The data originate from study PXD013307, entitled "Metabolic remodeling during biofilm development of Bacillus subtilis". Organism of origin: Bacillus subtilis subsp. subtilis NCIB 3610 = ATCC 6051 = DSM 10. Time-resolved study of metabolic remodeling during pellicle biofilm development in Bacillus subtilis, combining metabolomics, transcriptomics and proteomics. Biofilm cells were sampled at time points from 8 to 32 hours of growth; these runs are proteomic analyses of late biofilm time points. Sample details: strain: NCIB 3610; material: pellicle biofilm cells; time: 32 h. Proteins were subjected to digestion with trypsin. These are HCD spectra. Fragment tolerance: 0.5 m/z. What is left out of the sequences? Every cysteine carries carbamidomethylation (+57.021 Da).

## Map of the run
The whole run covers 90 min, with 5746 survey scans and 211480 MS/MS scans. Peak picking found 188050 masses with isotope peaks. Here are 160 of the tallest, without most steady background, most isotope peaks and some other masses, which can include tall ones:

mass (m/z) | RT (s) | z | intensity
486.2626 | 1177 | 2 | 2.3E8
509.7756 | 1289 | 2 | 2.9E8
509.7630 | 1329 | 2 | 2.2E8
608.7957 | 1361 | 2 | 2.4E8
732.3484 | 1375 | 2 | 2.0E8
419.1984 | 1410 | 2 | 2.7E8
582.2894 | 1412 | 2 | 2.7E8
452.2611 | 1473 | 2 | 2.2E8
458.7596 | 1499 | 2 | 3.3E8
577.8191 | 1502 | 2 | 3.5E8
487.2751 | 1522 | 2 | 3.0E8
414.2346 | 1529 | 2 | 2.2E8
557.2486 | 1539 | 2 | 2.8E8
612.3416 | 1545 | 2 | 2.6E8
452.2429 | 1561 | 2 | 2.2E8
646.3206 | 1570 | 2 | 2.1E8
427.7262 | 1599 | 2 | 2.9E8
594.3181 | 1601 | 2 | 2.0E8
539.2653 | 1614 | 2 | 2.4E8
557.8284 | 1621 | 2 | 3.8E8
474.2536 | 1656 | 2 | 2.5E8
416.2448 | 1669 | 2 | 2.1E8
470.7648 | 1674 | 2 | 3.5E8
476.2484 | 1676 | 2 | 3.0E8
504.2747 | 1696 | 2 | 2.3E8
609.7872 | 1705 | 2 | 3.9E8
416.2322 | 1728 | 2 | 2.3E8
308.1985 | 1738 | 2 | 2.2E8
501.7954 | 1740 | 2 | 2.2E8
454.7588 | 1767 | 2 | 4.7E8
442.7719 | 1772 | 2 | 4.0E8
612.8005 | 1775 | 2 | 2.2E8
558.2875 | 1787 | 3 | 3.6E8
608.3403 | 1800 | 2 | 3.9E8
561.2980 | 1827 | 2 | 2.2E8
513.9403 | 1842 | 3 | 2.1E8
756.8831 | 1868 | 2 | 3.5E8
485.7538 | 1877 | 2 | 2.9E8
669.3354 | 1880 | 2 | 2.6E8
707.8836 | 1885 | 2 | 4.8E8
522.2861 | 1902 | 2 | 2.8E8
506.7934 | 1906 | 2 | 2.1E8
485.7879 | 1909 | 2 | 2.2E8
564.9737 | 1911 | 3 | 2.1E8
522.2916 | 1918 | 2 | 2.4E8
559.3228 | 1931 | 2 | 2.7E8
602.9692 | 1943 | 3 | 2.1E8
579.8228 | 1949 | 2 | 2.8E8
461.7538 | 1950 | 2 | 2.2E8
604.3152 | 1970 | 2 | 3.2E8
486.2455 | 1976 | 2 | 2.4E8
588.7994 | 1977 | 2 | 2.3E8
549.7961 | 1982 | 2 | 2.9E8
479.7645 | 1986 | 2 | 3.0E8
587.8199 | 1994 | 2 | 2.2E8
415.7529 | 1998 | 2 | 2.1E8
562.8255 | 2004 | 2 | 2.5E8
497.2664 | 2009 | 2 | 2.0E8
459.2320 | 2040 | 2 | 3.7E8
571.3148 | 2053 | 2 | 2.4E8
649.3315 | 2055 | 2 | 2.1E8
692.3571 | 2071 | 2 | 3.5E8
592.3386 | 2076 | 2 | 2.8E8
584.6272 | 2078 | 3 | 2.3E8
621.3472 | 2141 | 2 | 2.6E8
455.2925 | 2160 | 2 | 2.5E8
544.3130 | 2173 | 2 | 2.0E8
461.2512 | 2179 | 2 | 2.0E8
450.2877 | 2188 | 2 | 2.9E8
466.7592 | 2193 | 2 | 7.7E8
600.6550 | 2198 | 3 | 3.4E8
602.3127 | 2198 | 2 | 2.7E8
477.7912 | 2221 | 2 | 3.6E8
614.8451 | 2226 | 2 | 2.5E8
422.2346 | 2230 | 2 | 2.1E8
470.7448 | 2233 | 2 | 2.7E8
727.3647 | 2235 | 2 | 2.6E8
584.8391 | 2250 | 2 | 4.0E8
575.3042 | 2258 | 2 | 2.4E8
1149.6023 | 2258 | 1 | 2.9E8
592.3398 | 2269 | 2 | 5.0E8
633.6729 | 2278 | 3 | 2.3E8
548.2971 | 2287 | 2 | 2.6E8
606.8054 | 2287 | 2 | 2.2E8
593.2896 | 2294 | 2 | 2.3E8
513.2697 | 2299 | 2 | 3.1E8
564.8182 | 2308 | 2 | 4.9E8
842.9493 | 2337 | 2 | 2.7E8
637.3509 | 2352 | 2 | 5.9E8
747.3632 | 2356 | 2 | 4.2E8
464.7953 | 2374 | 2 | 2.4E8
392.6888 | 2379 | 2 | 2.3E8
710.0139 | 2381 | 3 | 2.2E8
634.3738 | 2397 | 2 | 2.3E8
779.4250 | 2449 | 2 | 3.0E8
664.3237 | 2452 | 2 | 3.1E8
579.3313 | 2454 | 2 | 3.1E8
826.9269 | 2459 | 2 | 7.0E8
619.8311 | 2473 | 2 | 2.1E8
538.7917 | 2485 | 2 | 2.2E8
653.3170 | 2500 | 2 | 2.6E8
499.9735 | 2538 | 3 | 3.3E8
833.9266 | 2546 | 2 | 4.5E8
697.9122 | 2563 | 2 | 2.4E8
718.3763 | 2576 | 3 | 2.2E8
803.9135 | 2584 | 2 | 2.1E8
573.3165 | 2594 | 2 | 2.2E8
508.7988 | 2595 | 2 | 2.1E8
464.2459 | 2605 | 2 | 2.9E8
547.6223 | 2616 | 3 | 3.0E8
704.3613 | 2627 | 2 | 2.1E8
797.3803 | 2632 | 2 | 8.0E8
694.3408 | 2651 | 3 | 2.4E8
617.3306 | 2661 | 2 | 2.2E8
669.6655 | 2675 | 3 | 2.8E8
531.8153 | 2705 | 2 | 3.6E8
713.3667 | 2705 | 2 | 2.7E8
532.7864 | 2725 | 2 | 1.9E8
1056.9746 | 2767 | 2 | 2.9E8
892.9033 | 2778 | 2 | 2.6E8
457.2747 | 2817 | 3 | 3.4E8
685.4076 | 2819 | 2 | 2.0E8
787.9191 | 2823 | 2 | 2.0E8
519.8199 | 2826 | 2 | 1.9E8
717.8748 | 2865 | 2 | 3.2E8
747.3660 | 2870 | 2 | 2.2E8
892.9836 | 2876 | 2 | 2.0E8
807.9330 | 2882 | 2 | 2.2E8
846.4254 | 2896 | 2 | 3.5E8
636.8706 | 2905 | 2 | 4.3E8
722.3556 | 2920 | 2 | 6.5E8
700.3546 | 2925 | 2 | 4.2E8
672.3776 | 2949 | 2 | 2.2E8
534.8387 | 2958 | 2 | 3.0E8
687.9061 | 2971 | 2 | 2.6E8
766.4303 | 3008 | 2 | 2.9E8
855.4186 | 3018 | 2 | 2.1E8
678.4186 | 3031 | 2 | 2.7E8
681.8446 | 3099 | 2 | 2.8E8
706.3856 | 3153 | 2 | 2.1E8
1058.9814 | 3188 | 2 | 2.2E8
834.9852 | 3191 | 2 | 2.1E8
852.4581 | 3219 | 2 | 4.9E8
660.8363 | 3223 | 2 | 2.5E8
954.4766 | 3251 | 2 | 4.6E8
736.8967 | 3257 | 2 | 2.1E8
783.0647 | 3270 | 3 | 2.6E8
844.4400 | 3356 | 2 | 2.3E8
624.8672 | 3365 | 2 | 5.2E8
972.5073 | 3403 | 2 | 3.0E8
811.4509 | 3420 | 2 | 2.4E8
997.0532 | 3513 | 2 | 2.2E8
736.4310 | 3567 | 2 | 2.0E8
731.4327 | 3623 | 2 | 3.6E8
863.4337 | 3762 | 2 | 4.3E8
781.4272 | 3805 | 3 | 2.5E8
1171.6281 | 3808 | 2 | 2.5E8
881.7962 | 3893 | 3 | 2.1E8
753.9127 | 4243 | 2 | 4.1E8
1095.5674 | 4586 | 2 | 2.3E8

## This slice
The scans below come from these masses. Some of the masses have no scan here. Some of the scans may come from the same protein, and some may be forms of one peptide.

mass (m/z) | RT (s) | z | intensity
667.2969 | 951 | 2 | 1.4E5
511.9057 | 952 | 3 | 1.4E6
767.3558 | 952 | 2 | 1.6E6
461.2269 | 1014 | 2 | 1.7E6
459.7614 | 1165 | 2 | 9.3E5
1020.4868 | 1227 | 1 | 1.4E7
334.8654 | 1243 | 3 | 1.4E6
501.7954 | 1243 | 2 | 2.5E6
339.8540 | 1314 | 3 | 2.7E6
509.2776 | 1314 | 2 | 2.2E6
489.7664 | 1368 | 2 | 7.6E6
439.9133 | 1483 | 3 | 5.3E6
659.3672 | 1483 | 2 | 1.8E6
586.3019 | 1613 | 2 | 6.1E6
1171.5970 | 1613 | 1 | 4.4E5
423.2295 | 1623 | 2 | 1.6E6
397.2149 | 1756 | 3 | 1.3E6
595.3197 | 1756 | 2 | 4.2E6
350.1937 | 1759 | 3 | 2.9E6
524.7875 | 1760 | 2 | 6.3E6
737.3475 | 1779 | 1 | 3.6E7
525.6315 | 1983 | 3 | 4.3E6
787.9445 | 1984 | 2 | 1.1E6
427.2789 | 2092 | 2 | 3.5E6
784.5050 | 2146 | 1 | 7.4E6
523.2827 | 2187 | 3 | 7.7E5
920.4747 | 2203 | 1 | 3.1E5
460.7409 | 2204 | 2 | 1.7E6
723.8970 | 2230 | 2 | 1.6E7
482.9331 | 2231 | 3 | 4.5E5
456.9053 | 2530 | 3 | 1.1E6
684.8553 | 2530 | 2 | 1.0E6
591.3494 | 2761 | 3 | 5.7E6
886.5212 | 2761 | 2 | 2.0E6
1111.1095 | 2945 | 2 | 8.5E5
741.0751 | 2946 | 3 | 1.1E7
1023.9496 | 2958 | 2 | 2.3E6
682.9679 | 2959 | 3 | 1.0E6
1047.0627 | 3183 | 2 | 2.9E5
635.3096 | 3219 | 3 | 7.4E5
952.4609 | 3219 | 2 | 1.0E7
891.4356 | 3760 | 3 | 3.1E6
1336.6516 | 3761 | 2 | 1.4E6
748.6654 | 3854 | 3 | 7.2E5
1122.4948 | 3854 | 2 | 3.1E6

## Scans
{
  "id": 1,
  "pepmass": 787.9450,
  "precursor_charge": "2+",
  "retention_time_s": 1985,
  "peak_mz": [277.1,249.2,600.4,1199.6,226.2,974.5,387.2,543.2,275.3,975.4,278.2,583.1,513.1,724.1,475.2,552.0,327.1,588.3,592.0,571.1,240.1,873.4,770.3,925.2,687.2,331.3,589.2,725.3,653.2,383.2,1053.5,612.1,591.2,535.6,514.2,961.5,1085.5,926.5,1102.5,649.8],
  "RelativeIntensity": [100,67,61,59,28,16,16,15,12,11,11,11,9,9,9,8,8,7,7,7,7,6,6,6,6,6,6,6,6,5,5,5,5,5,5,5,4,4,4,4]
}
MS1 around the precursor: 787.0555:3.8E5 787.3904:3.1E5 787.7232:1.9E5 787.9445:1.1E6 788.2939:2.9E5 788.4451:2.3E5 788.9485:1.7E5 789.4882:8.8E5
ID: IYVPQTGEVIAEKK [very strong]
Labelled peaks: y2 275.3, y4 475.2, y5 588.3, y6 687.2, y8 873.4, y9 974.5, y10 1102.5, y10++ 552.0, y11 1199.6, y11++ 600.4, y12++ 649.8, b2 277.1, y3-NH3 387.2, y10-NH3 1085.5, a2 249.2, y9 iso1 975.4

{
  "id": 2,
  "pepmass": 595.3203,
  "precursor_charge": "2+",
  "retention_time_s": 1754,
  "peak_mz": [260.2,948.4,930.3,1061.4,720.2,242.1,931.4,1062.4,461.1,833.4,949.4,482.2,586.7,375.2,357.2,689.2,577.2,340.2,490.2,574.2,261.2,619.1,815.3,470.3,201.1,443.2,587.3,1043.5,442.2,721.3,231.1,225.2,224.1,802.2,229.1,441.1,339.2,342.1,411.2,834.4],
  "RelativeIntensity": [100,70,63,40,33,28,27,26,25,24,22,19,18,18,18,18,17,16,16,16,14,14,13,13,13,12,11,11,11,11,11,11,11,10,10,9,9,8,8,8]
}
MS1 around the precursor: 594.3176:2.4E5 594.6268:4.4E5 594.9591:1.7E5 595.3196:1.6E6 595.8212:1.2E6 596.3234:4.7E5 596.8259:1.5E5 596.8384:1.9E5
ID: KLDLTEDDIK [very strong]
Labelled peaks: y2 260.2, y3 375.2, y4 490.2, y5 619.1, y6 720.2, y7 833.4, y8 948.4, y9 1061.4, b2 242.1, b3 357.2, b4 470.3, b7 815.3, b8 930.3, b9 1043.5, b2-H2O 224.1, b2-NH3 225.2, b3-H2O 339.2, b3-NH3 340.2, a4 442.2, y6 iso1 721.3, y7 iso1 834.4, b8 iso1 931.4, y8 iso1 949.4, y9 iso1 1062.4

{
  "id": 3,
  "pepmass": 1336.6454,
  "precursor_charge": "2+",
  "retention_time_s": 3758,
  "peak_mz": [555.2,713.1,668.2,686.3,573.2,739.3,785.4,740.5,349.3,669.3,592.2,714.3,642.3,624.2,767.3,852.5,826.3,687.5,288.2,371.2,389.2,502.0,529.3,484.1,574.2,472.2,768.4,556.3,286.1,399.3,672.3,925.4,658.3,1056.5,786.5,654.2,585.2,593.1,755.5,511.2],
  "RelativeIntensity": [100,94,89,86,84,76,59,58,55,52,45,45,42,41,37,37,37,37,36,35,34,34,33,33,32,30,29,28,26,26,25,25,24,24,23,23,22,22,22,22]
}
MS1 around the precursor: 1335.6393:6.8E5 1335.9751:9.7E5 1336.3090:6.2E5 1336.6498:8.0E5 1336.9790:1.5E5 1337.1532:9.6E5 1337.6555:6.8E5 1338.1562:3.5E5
ID: TGETLALVSAPSYDPNGFIFGWSDK [strong]
Labelled peaks: y3 349.3, y5 592.2, y6 739.3, y7 852.5, y9 1056.5, b3 288.2, b4 389.2, b5 502.0, b6 573.2, b7 686.3, b8 785.4, b4-H2O 371.2, b5-H2O 484.1, b6-H2O 555.2, b10-H2O 925.4, a7 658.3, b6-H2O iso1 556.3, b6 iso1 574.2, y5 iso1 593.1, b8 iso1 786.5

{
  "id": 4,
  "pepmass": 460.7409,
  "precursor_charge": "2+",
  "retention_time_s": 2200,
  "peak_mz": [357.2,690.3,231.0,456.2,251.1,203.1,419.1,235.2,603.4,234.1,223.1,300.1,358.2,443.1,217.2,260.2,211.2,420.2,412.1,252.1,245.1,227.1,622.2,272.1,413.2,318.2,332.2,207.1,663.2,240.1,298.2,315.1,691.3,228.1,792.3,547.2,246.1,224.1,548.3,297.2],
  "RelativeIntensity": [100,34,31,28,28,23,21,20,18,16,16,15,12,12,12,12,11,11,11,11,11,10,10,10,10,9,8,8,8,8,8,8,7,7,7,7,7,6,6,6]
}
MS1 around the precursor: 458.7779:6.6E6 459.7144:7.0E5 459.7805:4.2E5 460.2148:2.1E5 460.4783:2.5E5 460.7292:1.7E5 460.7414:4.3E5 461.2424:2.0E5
ID: DDSFVPLK [very strong]
Labelled peaks: y2 260.2, y3 357.2, y4 456.2, y5 603.4, y6 690.3, b2 231.0, b3 318.2, b3-H2O 300.1, b5-NH3 547.2, a2 203.1, y3 iso1 358.2, y6 iso1 691.3

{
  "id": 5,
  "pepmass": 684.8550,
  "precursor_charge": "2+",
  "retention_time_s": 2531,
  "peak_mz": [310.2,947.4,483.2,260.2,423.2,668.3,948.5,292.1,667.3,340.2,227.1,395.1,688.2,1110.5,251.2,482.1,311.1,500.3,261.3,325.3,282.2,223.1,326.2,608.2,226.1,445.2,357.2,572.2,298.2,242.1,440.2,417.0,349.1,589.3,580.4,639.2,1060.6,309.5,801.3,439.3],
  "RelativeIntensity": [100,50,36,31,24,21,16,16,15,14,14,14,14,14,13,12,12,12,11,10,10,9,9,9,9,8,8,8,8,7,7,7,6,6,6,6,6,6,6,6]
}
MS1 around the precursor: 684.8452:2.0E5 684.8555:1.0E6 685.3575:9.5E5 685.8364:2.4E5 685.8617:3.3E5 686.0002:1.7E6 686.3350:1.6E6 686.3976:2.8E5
ID: DGEDLHLTIDIK [strong]
Labelled peaks: y2 260.2, y5 589.3, b4 417.0, b6 667.3, y2-H2O 242.1, y3-H2O 357.2, y5-NH3 572.2, a6 639.2

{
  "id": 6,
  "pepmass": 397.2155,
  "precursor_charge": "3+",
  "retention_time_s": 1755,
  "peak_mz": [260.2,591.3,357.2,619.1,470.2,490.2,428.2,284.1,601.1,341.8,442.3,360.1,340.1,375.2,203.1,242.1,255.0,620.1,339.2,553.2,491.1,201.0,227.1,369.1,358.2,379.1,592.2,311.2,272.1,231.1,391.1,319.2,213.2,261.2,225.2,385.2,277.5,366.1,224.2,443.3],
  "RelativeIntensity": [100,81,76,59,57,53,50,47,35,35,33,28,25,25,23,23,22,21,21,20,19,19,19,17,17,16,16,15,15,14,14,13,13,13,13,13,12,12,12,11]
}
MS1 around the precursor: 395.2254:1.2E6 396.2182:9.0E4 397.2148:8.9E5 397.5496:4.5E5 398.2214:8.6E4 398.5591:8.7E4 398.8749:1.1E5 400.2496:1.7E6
The same neutral mass as scan 2, at another charge and at about the same time. Shared peaks include scan 2's b2, b3, b4, y2, y3, y4 and y5.
ID: KLDLTEDDIK [very strong]
Labelled peaks: y2 260.2, y3 375.2, y4 490.2, y5 619.1, b2 242.1, b3 357.2, b4 470.2, b2-H2O 224.2, b3-H2O 339.2, b3-NH3 340.1, b6-H2O++ 341.8, b3 iso1 358.2, y4 iso1 491.1, y5 iso1 620.1

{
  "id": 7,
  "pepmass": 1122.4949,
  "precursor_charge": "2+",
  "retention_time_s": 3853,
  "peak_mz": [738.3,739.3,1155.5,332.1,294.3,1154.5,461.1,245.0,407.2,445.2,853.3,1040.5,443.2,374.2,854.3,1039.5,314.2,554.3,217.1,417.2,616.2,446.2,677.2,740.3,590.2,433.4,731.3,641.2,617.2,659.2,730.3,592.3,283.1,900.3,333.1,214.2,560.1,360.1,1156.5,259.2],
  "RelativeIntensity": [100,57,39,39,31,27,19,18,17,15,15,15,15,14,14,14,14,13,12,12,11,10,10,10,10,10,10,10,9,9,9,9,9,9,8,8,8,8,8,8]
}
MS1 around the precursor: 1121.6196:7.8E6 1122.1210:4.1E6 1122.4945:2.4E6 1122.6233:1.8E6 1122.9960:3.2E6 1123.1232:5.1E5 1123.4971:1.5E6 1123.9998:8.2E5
ID: TDDEESWNIDWDPSFIFK [very strong]
Labelled peaks: y2 294.3, y3 407.2, y4 554.3, y6 738.3, y7 853.3, y8 1039.5, y9 1154.5, b2 217.1, b3 332.1, b4 461.1, b5 590.2, b6 677.2, b3-H2O 314.2, b4-H2O 443.2, b6-H2O 659.2, y6 iso1 739.3

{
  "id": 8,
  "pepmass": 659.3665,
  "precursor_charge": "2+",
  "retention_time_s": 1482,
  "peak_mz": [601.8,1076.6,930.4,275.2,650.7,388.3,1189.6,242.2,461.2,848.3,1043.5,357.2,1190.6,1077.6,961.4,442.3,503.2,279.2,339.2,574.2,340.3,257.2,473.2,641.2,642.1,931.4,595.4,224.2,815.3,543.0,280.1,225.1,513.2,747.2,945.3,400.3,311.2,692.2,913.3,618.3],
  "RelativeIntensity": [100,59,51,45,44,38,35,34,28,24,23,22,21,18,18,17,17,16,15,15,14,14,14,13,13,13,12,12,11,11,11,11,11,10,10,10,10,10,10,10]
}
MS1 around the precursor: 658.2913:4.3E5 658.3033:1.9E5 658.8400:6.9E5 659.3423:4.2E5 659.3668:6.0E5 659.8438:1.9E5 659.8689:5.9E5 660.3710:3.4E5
Compared with scan 2, the neutral mass is about 128.09 Da heavier. The peaks in common include that scan's b2, b3, b7, b8 and b9. Moved by the same mass: scan 2's y2 to 388.3 (y3 here), y3 to 503.2 (y4 here), y4 to 618.3 (y5 here), y5 to 747.2 (y6 here), y6 to 848.3 (y7 here).
ID: KLDLTEDDIKK [very strong]
Labelled peaks: y2 275.2, y3 388.3, y4 503.2, y5 618.3, y6 747.2, y7 848.3, y8 961.4, y9 1076.6, y10 1189.6, y10++ 595.4, b2 242.2, b3 357.2, b7 815.3, b8 930.4, b9 1043.5, y2-H2O 257.2, b2-H2O 224.2, b3-H2O 339.2, b8-NH3 913.3, a4 442.3, precursor-H2O++ 650.7, b8 iso1 931.4, y9 iso1 1077.6, y10 iso1 1190.6

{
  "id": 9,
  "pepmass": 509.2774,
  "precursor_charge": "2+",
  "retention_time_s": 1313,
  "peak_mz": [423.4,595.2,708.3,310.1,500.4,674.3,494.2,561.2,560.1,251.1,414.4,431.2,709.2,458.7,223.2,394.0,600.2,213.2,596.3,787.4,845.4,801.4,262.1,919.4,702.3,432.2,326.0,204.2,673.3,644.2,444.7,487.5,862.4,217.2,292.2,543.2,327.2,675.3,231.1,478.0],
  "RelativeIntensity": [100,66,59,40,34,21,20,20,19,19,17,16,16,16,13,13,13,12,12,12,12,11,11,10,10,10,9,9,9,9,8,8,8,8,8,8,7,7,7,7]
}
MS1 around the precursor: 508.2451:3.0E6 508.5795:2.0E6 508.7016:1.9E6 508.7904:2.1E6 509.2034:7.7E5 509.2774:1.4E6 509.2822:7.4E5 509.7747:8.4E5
ID: TAHLTGYVR [very strong]
Labelled peaks: y4 494.2, y5 595.2, y6 708.3, y7 845.4, y7++ 423.4, y8++ 458.7, b3 310.1, b3-H2O 292.2, precursor-H2O++ 500.4, y5 iso1 596.3, y6 iso1 709.2

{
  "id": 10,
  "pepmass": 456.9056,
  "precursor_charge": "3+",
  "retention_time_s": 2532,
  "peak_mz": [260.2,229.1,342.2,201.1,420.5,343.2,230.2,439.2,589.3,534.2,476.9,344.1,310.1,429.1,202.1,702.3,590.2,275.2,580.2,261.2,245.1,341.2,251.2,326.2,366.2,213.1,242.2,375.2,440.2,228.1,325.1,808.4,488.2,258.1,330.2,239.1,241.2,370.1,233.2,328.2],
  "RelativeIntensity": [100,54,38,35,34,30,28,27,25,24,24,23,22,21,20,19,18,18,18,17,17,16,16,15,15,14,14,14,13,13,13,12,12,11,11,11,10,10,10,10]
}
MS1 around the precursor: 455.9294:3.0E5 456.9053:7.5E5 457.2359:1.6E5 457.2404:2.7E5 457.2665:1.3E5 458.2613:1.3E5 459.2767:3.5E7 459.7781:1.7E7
ID: DGEDLHLTIDIK [very strong]
Labelled peaks: y2 260.2, y3 375.2, y4 488.2, y5 589.3, y6 702.3, y7++ 420.5, y8++ 476.9, y9++ 534.2, y2-H2O 242.2, b6-H2O++ 325.1

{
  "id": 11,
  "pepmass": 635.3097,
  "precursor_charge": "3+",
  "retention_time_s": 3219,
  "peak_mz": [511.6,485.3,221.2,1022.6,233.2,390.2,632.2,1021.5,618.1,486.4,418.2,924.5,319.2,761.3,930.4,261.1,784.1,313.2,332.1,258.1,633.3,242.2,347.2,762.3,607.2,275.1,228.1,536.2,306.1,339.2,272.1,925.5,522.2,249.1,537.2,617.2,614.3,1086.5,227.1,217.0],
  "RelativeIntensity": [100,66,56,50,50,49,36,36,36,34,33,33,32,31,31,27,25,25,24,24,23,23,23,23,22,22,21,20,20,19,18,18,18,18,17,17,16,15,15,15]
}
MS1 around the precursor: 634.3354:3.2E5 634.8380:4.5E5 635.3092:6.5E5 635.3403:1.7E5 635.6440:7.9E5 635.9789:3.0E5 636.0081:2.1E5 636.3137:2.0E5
ID: TFGFSEDVPYEFPIQK [very strong]
Labelled peaks: y2 275.1, y4 485.3, y5 632.2, y6 761.3, y7 924.5, y8 1021.5, y8++ 511.6, y10++ 618.1, b2 249.1, b3 306.1, b4++ 227.1, b7 784.1, y2-NH3 258.1, y5-H2O 614.3, b5-H2O 522.2, a2 221.2, y7 iso1 925.5

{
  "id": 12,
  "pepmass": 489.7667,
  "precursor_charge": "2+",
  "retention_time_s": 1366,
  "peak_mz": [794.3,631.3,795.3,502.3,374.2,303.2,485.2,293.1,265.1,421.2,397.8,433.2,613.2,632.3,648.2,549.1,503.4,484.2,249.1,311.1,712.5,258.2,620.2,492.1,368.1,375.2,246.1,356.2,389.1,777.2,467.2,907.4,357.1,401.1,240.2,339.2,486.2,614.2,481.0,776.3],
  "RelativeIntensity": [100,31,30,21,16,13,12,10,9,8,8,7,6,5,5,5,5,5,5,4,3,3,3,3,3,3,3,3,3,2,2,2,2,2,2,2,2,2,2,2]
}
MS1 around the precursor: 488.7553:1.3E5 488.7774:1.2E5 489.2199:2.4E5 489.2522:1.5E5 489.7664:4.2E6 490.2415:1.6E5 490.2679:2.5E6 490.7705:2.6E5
ID: AIYEQAGVK [very strong]
Labelled peaks: y2 246.1, y3 303.2, y4 374.2, y5 502.3, y6 631.3, y7 794.3, y7++ 397.8, y8 907.4, y4-H2O 356.2, y5-H2O 484.2, y5-NH3 485.2, y6-H2O 613.2, y7-H2O 776.3, y7-NH3 777.2, y4 iso1 375.2, y5-NH3 iso1 486.2, y5 iso1 503.4, y6 iso1 632.3, y7 iso1 795.3

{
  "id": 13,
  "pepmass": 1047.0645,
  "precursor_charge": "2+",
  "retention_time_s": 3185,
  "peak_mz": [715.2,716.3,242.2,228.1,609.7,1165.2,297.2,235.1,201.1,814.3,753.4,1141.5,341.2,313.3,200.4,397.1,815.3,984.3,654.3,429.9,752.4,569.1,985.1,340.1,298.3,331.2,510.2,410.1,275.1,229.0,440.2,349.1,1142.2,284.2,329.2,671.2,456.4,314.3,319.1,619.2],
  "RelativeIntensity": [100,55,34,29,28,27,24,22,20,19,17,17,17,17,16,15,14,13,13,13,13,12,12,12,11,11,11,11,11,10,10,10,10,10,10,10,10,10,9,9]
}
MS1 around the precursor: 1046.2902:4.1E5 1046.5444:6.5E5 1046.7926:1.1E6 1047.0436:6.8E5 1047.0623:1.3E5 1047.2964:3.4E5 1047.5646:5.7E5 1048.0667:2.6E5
ID: GLAVNTDVPEIGIVPGELGDK [strong]
Labelled peaks: y3 319.1, y7 715.2, y8 814.3, y10 984.3, b3 242.2, b4 341.2, b7 671.2, b7-NH3 654.3, b8-H2O 752.4, b8-NH3 753.4, a4 313.3, y7 iso1 716.3

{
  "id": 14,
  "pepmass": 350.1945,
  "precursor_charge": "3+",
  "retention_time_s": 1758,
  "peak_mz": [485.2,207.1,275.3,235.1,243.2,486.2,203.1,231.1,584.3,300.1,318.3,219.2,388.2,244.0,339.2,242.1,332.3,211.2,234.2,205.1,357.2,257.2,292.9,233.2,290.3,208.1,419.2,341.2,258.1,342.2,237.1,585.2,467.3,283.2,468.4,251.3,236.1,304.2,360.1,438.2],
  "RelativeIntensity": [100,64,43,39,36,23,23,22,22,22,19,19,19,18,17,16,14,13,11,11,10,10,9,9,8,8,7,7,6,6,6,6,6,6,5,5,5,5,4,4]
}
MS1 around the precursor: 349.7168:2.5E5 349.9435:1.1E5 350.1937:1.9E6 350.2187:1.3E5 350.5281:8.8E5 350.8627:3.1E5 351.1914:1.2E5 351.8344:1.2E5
Against scan 4, the neutral mass is about 128.09 Da heavier. The peaks in common include that scan's b2. Moved by the same mass: scan 4's y2 to 388.2 (y3 here), y3 to 485.2 (y4 here), y4 to 584.3 (y5 here).
ID: DDSFVPLKK [very strong]
Labelled peaks: y2 275.3, y3 388.2, y4 485.2, y4++ 243.2, y5 584.3, y5++ 292.9, b2 231.1, b4++ 233.2, y2-H2O 257.2, b3-H2O 300.1, a2 203.1, y4 iso1 486.2, y5 iso1 585.2

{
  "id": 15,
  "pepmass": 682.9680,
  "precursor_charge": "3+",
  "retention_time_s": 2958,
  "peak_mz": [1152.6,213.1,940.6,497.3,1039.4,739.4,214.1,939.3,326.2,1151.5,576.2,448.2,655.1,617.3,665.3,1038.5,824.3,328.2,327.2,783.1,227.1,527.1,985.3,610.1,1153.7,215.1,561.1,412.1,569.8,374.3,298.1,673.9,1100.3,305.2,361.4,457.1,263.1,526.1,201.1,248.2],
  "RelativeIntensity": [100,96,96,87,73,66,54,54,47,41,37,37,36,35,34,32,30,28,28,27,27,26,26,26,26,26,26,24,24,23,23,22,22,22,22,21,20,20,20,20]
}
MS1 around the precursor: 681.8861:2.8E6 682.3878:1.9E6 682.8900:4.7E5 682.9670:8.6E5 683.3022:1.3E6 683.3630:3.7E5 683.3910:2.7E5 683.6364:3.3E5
ID: QWNDQQFDDMYQSLTK [strong]
Labelled peaks: y2 248.2, y3 361.4, y4 448.2, y5 576.2, y6 739.4, y8 985.3, y9 1100.3, b2-NH3 298.1, b3-NH3 412.1, b4-H2O 526.1, b4-NH3 527.1, b6-NH3 783.1, b10++ or b5-NH3 655.1

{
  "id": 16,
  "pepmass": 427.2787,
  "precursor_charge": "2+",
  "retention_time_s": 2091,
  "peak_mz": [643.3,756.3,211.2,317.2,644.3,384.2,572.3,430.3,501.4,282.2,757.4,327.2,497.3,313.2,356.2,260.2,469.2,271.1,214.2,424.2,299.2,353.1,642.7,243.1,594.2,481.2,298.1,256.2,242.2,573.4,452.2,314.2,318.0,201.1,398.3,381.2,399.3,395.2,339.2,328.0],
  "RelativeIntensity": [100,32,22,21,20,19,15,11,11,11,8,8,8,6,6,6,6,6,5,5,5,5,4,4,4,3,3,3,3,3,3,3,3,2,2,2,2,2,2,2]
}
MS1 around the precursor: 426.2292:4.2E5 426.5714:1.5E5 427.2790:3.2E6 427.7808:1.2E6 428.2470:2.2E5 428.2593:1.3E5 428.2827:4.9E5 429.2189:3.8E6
ID: PIAAAIGIK [very strong]
Labelled peaks: y2 260.2, y3 317.2, y4 430.3, y5 501.4, y6 572.3, y7 643.3, y8 756.3, b2 211.2, b3 282.2, b4 353.1, b5 424.2, b7 594.2, y2-H2O 242.2, y2-NH3 243.1, y3-H2O 299.2, y6 iso1 573.4, y7 iso1 644.3, y8 iso1 757.4

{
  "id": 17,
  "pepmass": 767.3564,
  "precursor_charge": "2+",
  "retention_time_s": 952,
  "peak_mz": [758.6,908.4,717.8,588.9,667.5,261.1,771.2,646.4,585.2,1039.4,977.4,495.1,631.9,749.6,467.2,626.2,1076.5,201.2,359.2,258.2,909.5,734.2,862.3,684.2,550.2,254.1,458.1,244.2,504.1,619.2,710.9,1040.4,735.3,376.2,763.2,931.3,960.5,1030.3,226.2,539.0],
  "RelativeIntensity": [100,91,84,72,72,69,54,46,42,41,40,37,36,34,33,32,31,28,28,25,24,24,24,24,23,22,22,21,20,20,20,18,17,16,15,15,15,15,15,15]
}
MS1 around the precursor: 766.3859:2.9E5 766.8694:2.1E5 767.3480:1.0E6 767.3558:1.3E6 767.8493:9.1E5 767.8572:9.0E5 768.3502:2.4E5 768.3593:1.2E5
ID: VTAGEVDKDDQDNK [very strong]
Labelled peaks: y2 261.1, y3 376.2, y4 504.1, y5 619.2, y6 734.2, y7 862.3, y8 977.4, y9 1076.5, y9++ 539.0, y11++ 631.9, y12++ 667.5, y13++ 717.8, b2 201.2, b5 458.1, b10 1030.3, y3-NH3 359.2, b3-H2O 254.1, a3 or y2-NH3 244.2, precursor-H2O++ 758.6

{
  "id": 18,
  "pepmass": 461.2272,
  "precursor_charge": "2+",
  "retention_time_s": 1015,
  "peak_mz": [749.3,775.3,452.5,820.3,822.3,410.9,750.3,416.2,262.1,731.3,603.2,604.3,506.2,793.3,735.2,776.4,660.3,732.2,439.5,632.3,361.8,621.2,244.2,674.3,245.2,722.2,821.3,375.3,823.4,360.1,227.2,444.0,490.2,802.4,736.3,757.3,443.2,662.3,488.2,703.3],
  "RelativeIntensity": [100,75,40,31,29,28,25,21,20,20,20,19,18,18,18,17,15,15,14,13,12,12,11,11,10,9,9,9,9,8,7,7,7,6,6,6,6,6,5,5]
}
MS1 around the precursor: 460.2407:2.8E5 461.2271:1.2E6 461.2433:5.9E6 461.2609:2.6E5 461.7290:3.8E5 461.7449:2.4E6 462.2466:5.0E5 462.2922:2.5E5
ID: VSMNTNAGK [very strong]
Labelled peaks: y5 490.2, y7 735.2, y8 822.3, b8 775.3, b8-H2O 757.3, precursor-H2O++ 452.5, y7 iso1 736.3, b8 iso1 776.4, y8 iso1 823.4

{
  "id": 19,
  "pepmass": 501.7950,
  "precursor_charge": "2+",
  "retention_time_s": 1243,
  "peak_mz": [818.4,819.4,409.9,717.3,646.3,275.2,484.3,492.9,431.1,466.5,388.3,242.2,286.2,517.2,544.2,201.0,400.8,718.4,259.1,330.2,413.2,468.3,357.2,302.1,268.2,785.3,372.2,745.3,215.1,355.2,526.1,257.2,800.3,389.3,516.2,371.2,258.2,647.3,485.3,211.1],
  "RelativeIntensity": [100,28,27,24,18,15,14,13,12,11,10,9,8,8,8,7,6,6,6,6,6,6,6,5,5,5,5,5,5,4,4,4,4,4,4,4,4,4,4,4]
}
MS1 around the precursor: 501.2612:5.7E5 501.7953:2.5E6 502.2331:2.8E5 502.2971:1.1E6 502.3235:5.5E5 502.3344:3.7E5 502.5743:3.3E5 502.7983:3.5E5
ID: AITAEELKK [very strong]
Labelled peaks: y2 275.2, y3 388.3, y4 517.2, y4++ 259.1, y5 646.3, y6 717.3, y7 818.4, y7++ 409.9, y8++ 466.5, b3 286.2, b4 357.2, y2-H2O 257.2, y3-NH3 371.2, y7-H2O 800.3, b3-H2O 268.2, b5-H2O 468.3, precursor-H2O++ 492.9, y5 iso1 647.3, y6 iso1 718.4, y7 iso1 819.4

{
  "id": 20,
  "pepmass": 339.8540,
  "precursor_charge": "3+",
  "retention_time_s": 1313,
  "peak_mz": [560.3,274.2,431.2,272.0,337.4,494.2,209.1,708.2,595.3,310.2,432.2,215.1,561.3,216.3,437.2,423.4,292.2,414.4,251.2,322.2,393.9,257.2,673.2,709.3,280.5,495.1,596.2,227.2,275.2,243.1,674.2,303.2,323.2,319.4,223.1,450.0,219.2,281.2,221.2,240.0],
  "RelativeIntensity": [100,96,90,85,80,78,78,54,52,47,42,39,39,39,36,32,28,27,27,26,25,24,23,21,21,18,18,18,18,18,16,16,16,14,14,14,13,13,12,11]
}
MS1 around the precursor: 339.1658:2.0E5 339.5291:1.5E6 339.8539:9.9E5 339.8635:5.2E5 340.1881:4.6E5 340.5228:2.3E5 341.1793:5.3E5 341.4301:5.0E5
Same neutral mass as scan 9, at another charge and at about the same time. Shared peaks include scan 9's b3, y4, y5, y6 and y7++.
ID: TAHLTGYVR [very strong]
Labelled peaks: y2 274.2, y3 437.2, y3++ 219.2, y4 494.2, y5 595.3, y6 708.2, y7++ 423.4, b3 310.2, y2-NH3 257.2, b3-H2O 292.2, y4 iso1 495.1, y5 iso1 596.2, y6 iso1 709.3

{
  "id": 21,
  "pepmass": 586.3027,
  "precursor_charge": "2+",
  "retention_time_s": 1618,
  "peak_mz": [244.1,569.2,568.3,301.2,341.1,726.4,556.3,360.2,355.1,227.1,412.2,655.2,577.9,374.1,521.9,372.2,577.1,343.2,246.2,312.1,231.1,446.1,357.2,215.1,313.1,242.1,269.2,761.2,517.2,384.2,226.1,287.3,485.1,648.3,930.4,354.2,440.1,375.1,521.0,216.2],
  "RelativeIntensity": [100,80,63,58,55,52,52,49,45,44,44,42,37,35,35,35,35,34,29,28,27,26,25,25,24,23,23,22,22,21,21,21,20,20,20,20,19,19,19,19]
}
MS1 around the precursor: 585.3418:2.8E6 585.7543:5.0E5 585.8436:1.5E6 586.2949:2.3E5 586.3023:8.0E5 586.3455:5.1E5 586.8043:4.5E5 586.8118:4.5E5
ID: DDSGAAVALQPK [very strong]
Labelled peaks: y2 244.1, y3 372.2, y4 485.1, y5 556.3, y6 655.2, y7 726.4, b2 231.1, b4 375.1, b5 446.1, b6 517.2, y2-H2O 226.1, y3-H2O 354.2, b4-H2O 357.2, precursor-H2O++ 577.1

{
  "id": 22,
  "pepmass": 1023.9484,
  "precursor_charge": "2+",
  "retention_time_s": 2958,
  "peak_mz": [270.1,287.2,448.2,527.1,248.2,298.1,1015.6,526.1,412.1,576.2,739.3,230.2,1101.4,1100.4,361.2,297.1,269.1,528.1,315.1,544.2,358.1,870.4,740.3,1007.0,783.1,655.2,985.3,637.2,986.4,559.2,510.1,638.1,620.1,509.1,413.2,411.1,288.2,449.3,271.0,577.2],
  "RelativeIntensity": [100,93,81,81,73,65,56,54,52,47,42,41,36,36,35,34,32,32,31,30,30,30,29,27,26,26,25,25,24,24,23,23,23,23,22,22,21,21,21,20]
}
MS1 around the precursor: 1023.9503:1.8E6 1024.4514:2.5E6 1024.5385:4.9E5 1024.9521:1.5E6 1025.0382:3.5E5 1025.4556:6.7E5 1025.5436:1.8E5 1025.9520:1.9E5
Same neutral mass as scan 15, at another charge and at about the same time. Recurring here: that scan's y2, y3, y4, y5, y6, y8 and y9.
ID: QWNDQQFDDMYQSLTK [very strong]
Labelled peaks: y2 248.2, y3 361.2, y4 448.2, y5 576.2, y6 739.3, y7 870.4, y8 985.3, y9 1100.4, b2 315.1, b4 544.2, y5-NH3 559.2, b2-H2O 297.1, b2-NH3 298.1, b3-H2O 411.1, b3-NH3 412.1, b4-H2O 526.1, b4-NH3 527.1, b5-NH3 655.2, a2 287.2, y4 iso1 449.3, b4-NH3 iso1 528.1, y5 iso1 577.2

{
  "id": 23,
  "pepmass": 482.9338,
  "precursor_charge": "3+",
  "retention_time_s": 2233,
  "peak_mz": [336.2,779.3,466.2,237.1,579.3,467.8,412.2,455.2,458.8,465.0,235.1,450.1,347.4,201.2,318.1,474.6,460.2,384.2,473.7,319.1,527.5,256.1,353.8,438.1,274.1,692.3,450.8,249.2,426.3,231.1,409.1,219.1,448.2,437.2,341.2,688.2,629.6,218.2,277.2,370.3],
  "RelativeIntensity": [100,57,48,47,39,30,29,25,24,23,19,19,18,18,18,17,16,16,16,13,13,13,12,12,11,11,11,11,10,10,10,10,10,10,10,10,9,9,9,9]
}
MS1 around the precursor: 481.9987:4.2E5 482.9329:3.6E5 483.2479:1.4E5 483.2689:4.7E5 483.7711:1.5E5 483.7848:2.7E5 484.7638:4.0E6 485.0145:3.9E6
ID: IYVPQTGEVIAEK [strong]
Labelled peaks: y3 347.4, b2 277.2

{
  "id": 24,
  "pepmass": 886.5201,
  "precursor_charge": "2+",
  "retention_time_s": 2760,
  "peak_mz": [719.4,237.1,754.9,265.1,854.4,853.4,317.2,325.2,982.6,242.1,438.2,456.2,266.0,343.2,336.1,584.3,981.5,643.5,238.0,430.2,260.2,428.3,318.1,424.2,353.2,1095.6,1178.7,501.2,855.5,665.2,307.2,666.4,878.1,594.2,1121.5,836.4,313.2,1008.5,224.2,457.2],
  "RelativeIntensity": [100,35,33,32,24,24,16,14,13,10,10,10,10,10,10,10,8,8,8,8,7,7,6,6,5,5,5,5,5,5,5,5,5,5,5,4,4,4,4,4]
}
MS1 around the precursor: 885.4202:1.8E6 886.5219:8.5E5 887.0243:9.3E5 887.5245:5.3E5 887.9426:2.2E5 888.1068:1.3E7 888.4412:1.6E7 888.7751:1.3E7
Compared with scan 16, this peptide measures about 918.48 Da heavier. Shared peaks include that scan's y2, y3, y4, y5 and y7.
ID: TYAPGSTIKPIAAAIGIK [very strong]
Labelled peaks: y2 260.2, y3 317.2, y4 430.2, y5 501.2, y7 643.5, y9 853.4, y10 981.5, y15++ 719.4, y16++ 754.9, b2 265.1, b3 336.1, y2-H2O 242.1, y12-NH3 1178.7, a2 237.1

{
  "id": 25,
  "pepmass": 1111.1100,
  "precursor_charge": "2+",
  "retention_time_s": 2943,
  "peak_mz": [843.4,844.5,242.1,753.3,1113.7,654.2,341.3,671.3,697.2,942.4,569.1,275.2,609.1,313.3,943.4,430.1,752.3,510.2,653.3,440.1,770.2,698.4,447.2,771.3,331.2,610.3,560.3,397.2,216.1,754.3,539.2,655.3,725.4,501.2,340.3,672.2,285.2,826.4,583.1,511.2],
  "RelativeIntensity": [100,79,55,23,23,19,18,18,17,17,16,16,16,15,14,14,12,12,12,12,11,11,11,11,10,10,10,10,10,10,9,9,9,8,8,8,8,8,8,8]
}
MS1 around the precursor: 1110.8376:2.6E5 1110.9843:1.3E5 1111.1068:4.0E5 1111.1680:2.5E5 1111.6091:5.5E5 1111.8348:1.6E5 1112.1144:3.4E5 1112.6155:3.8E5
Against scan 13, the neutral mass is about 128.09 Da heavier. Shared peaks include scan 13's b3, b4 and b7. Shifted by that mass: that scan's y3 to 447.2 (y4 here), y7 to 843.4 (y8 here), y8 to 942.4 (y9 here).
ID: GLAVNTDVPEIGIVPGELGDKK [strong]
Labelled peaks: y2 275.2, y4 447.2, y5 560.3, y8 843.4, y9 942.4, b3 242.1, b4 341.3, b7 671.3, b8 770.2, y4-NH3 430.1, y8-NH3 826.4, b6-NH3 539.2, b7-H2O 653.3, b7-NH3 654.2, b8-H2O 752.3, b8-NH3 753.3, b7-NH3 iso1 655.3, b7 iso1 672.2, b8-NH3 iso1 754.3

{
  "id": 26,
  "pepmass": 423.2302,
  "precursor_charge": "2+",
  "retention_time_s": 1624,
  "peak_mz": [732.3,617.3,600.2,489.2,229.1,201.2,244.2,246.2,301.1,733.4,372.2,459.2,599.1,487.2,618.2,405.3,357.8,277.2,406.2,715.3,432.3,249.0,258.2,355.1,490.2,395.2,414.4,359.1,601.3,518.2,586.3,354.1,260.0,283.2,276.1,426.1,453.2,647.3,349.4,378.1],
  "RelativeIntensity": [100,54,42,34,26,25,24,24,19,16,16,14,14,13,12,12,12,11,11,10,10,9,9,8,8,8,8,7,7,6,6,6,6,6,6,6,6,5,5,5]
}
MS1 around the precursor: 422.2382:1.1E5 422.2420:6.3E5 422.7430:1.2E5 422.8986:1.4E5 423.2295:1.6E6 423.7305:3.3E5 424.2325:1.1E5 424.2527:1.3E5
ID: LDQGWVK [very strong]
Labelled peaks: y2 246.2, y3 432.3, y4 489.2, y5 617.3, y6 732.3, b2 229.1, b5 600.2, y6-NH3 715.3, a2 201.2, y4 iso1 490.2, b5 iso1 601.3, y5 iso1 618.2, y6 iso1 733.4

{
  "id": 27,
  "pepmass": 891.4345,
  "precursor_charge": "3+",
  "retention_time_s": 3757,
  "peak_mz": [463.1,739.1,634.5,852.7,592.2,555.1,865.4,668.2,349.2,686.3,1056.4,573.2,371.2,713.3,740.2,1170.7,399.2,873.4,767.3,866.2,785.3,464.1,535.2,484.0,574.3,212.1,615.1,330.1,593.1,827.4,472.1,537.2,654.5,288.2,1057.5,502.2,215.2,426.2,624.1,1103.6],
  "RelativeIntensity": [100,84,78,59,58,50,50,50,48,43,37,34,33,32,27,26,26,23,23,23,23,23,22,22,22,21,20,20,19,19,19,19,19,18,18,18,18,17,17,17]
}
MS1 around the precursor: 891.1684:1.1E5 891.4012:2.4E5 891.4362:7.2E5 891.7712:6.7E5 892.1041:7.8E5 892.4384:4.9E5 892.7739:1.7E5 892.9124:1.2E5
Same neutral mass as scan 3, in a different charge state and at about the same time. Shared peaks include that scan's b5, b6, b7, b8, y3, y5, y6 and y9.
ID: TGETLALVSAPSYDPNGFIFGWSDK [very strong]
Labelled peaks: y3 349.2, y4 535.2, y5 592.2, y6 739.1, y9 1056.4, y11++ 634.5, y15++ 865.4, b3 288.2, b5 502.2, b6 573.2, b7 686.3, b8 785.3, b10++ 472.1, b7-H2O 668.2, b8-H2O 767.3, b6-H2O or b12-H2O++ 555.1, y5 iso1 593.1, y6 iso1 740.2, y9 iso1 1057.5

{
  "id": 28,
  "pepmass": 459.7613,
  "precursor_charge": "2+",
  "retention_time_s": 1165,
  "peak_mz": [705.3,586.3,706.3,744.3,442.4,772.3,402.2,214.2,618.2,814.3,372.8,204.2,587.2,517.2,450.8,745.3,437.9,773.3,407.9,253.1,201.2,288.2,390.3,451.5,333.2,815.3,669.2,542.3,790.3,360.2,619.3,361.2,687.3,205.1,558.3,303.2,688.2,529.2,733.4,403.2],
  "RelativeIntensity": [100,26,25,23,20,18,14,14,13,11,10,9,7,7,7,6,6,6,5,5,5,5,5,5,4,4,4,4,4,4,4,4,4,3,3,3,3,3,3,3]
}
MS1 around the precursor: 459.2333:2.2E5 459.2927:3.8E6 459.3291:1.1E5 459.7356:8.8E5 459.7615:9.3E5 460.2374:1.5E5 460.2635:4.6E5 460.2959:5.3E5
ID: LRGTTGWK [moderate]
Labelled peaks: y2 333.2, y3 390.3, b5 529.2, b6 586.3, b7 772.3, b2-NH3 253.1, a6 558.3, a7 744.3, precursor-H2O++ 450.8, b6 iso1 587.2, b7 iso1 773.3

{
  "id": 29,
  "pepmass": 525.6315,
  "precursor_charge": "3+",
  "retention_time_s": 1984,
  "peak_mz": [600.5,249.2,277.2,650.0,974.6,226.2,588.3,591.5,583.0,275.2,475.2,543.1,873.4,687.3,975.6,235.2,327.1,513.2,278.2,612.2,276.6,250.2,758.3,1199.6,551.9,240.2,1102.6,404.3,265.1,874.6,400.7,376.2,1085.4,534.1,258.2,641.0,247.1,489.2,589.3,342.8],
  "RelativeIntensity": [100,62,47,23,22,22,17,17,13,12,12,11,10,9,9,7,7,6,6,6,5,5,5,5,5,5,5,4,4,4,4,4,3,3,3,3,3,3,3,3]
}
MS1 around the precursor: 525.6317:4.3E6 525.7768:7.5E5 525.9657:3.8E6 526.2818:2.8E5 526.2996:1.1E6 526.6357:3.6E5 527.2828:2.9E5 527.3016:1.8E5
Same neutral mass as scan 1, in a different charge state and at about the same time. Recurring here: that scan's y6, y8, y9, y10, y10++, y11, y11++ and y12++.
ID: IYVPQTGEVIAEKK [very strong]
Labelled peaks: y2 275.2, y3 404.3, y4 475.2, y5 588.3, y6 687.3, y8 873.4, y9 974.6, y10 1102.6, y10++ 551.9, y11 1199.6, y11++ 600.5, y12++ 650.0, b2 277.2, b3 376.2, y2-NH3 258.2, y11-H2O++ 591.5, y12-H2O++ 641.0, a2 249.2, y10-H2O++ or y10-NH3++ 543.1, y5 iso1 589.3, y8 iso1 874.6, y9 iso1 975.6

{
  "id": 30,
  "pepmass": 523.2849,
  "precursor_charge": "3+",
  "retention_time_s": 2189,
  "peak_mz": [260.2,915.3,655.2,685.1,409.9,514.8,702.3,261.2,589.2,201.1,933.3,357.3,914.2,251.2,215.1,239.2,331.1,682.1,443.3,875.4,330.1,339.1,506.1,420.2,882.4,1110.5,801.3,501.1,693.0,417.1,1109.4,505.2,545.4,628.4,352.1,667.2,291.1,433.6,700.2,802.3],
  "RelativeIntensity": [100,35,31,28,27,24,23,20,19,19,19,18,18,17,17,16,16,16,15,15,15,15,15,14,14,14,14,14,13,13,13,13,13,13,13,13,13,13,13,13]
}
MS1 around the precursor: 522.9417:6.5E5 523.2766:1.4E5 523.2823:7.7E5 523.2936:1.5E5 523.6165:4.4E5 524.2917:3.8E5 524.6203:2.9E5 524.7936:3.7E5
Relative to scan 10, this peptide measures about 199.14 Da heavier. The peaks in common include that scan's y2, y5, y6 and y7++.
ID: AKDGEDLHLTIDIK [strong]
Labelled peaks: y2 260.2, y5 589.2, y6 702.3, y7++ 420.2, b5 501.1, b5++ 251.2, b8++ 433.6, b12++ 655.2

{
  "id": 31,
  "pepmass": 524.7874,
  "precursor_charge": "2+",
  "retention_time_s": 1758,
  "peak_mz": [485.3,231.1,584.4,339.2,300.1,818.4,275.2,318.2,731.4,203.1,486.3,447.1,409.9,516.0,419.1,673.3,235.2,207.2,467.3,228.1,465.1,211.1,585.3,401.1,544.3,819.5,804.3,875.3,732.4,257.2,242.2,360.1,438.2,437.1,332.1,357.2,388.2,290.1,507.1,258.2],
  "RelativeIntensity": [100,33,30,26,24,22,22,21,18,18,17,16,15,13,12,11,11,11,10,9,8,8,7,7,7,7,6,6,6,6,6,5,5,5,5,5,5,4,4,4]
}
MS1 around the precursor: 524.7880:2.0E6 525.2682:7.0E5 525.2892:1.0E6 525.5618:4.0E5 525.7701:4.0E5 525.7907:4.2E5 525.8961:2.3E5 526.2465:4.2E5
The same neutral mass as scan 14, at another charge and at about the same time. Shared peaks include that scan's b2, y2, y3, y4 and y5.
ID: DDSFVPLKK [very strong]
Labelled peaks: y2 275.2, y3 388.2, y4 485.3, y5 584.4, y6 731.4, y7 818.4, y7++ 409.9, b2 231.1, b3 318.2, b4 465.1, y2-H2O 257.2, b3-H2O 300.1, b4-H2O 447.1, a2 203.1, a3 290.1, a4 437.1, y8++ or y4-H2O 467.3, precursor-H2O++ 516.0, y4 iso1 486.3, y5 iso1 585.3, y6 iso1 732.4, y7 iso1 819.5

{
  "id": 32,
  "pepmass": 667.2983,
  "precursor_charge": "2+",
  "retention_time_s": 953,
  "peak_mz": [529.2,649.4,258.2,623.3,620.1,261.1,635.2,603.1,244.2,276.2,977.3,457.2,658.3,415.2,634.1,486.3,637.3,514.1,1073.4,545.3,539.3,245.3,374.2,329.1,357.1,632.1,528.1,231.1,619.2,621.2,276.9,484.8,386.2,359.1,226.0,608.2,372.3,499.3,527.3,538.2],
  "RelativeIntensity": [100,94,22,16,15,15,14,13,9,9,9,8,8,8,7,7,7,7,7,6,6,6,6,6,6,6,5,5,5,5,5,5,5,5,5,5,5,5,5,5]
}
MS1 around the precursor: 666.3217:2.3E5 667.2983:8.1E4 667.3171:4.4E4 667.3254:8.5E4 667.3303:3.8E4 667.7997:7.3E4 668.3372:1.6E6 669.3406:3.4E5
Relative to scan 17, this peptide measures about 200.12 Da lighter. The two peak together, so the shorter may have broken off the longer in the ion source. Shared peaks include scan 17's y2, y5 and y8. Shifted by that mass: that scan's b5 to 258.2 (b3 here).
ID: AGEVDKDDQDNK [very strong]
Labelled peaks: y2 261.1, y5 619.2, y8 977.3, y10++ 603.1, b3 258.2, b4 357.1, b10 1073.4, y2-NH3 244.2, y3-NH3 359.1, a4 329.1, precursor-H2O++ 658.3

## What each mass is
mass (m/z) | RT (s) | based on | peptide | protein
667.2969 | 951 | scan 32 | AGEVDKDDQDNK | pbpC
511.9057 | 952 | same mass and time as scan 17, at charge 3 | VTAGEVDKDDQDNK | pbpC
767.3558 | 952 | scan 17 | VTAGEVDKDDQDNK | pbpC
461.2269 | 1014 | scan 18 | VSMNTNAGK | pbpC
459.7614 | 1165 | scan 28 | LRGTTGWK (uncertain) | pbpC, if the peptide is right
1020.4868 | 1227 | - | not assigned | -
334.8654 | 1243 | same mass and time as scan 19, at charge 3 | AITAEELKK | pbpC
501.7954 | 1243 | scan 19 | AITAEELKK | pbpC
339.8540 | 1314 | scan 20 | TAHLTGYVR | pbpC
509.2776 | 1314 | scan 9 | TAHLTGYVR | pbpC
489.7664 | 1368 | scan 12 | AIYEQAGVK | pbpC
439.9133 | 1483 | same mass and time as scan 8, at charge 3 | KLDLTEDDIKK | pbpC
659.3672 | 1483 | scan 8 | KLDLTEDDIKK | pbpC
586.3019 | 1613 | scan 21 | DDSGAAVALQPK | pbpC
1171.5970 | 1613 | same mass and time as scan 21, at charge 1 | DDSGAAVALQPK | pbpC
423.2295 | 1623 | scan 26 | LDQGWVK | pbpC
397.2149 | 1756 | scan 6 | KLDLTEDDIK | pbpC
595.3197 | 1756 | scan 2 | KLDLTEDDIK | pbpC
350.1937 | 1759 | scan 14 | DDSFVPLKK | pbpC
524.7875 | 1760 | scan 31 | DDSFVPLKK | pbpC
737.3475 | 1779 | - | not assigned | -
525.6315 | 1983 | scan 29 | IYVPQTGEVIAEKK | pbpC
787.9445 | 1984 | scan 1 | IYVPQTGEVIAEKK | pbpC
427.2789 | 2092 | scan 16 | PIAAAIGIK | pbpC
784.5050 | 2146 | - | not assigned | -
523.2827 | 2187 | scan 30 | AKDGEDLHLTIDIK | pbpC
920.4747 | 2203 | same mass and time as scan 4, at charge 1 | DDSFVPLK | pbpC
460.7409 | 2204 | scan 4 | DDSFVPLK | pbpC
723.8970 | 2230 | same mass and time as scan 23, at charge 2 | IYVPQTGEVIAEK | pbpC
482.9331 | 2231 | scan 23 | IYVPQTGEVIAEK | pbpC
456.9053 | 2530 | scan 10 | DGEDLHLTIDIK | pbpC
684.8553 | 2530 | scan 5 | DGEDLHLTIDIK | pbpC
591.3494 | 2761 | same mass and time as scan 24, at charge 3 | TYAPGSTIKPIAAAIGIK | pbpC
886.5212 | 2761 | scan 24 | TYAPGSTIKPIAAAIGIK | pbpC
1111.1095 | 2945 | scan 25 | GLAVNTDVPEIGIVPGELGDKK | pbpC
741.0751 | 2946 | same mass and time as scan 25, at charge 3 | GLAVNTDVPEIGIVPGELGDKK | pbpC
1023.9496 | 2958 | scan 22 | QWNDQQFDDMYQSLTK | pbpC
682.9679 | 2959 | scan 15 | QWNDQQFDDMYQSLTK | pbpC
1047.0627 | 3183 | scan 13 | GLAVNTDVPEIGIVPGELGDK | pbpC
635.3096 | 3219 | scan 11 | TFGFSEDVPYEFPIQK | pbpC
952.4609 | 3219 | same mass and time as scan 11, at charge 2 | TFGFSEDVPYEFPIQK | pbpC
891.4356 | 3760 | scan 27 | TGETLALVSAPSYDPNGFIFGWSDK | pbpC
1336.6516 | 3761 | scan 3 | TGETLALVSAPSYDPNGFIFGWSDK | pbpC
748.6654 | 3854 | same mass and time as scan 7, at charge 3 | TDDEESWNIDWDPSFIFK | pbpC
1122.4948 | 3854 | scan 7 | TDDEESWNIDWDPSFIFK | pbpC

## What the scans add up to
- Scans 1, 2, 3, 4, 5, 6, 7, 8, 9, 10, 11, 12, 13, 14, 15, 16, 17, 18, 19, 20, 21, 22, 23, 24, 25, 26, 27, 29, 30, 31 and 32: 24 peptides of Penicillin-binding protein 3 (pbpC, P42971). These scans cover residues 37-52, 69-77, 81-94, 103-111, 125-142, 169-190, 200-210, 212-227, 261-278, 311-338, 349-385, 405-422 and 492-507 of its 668 residues. Scan 28 may belong here too.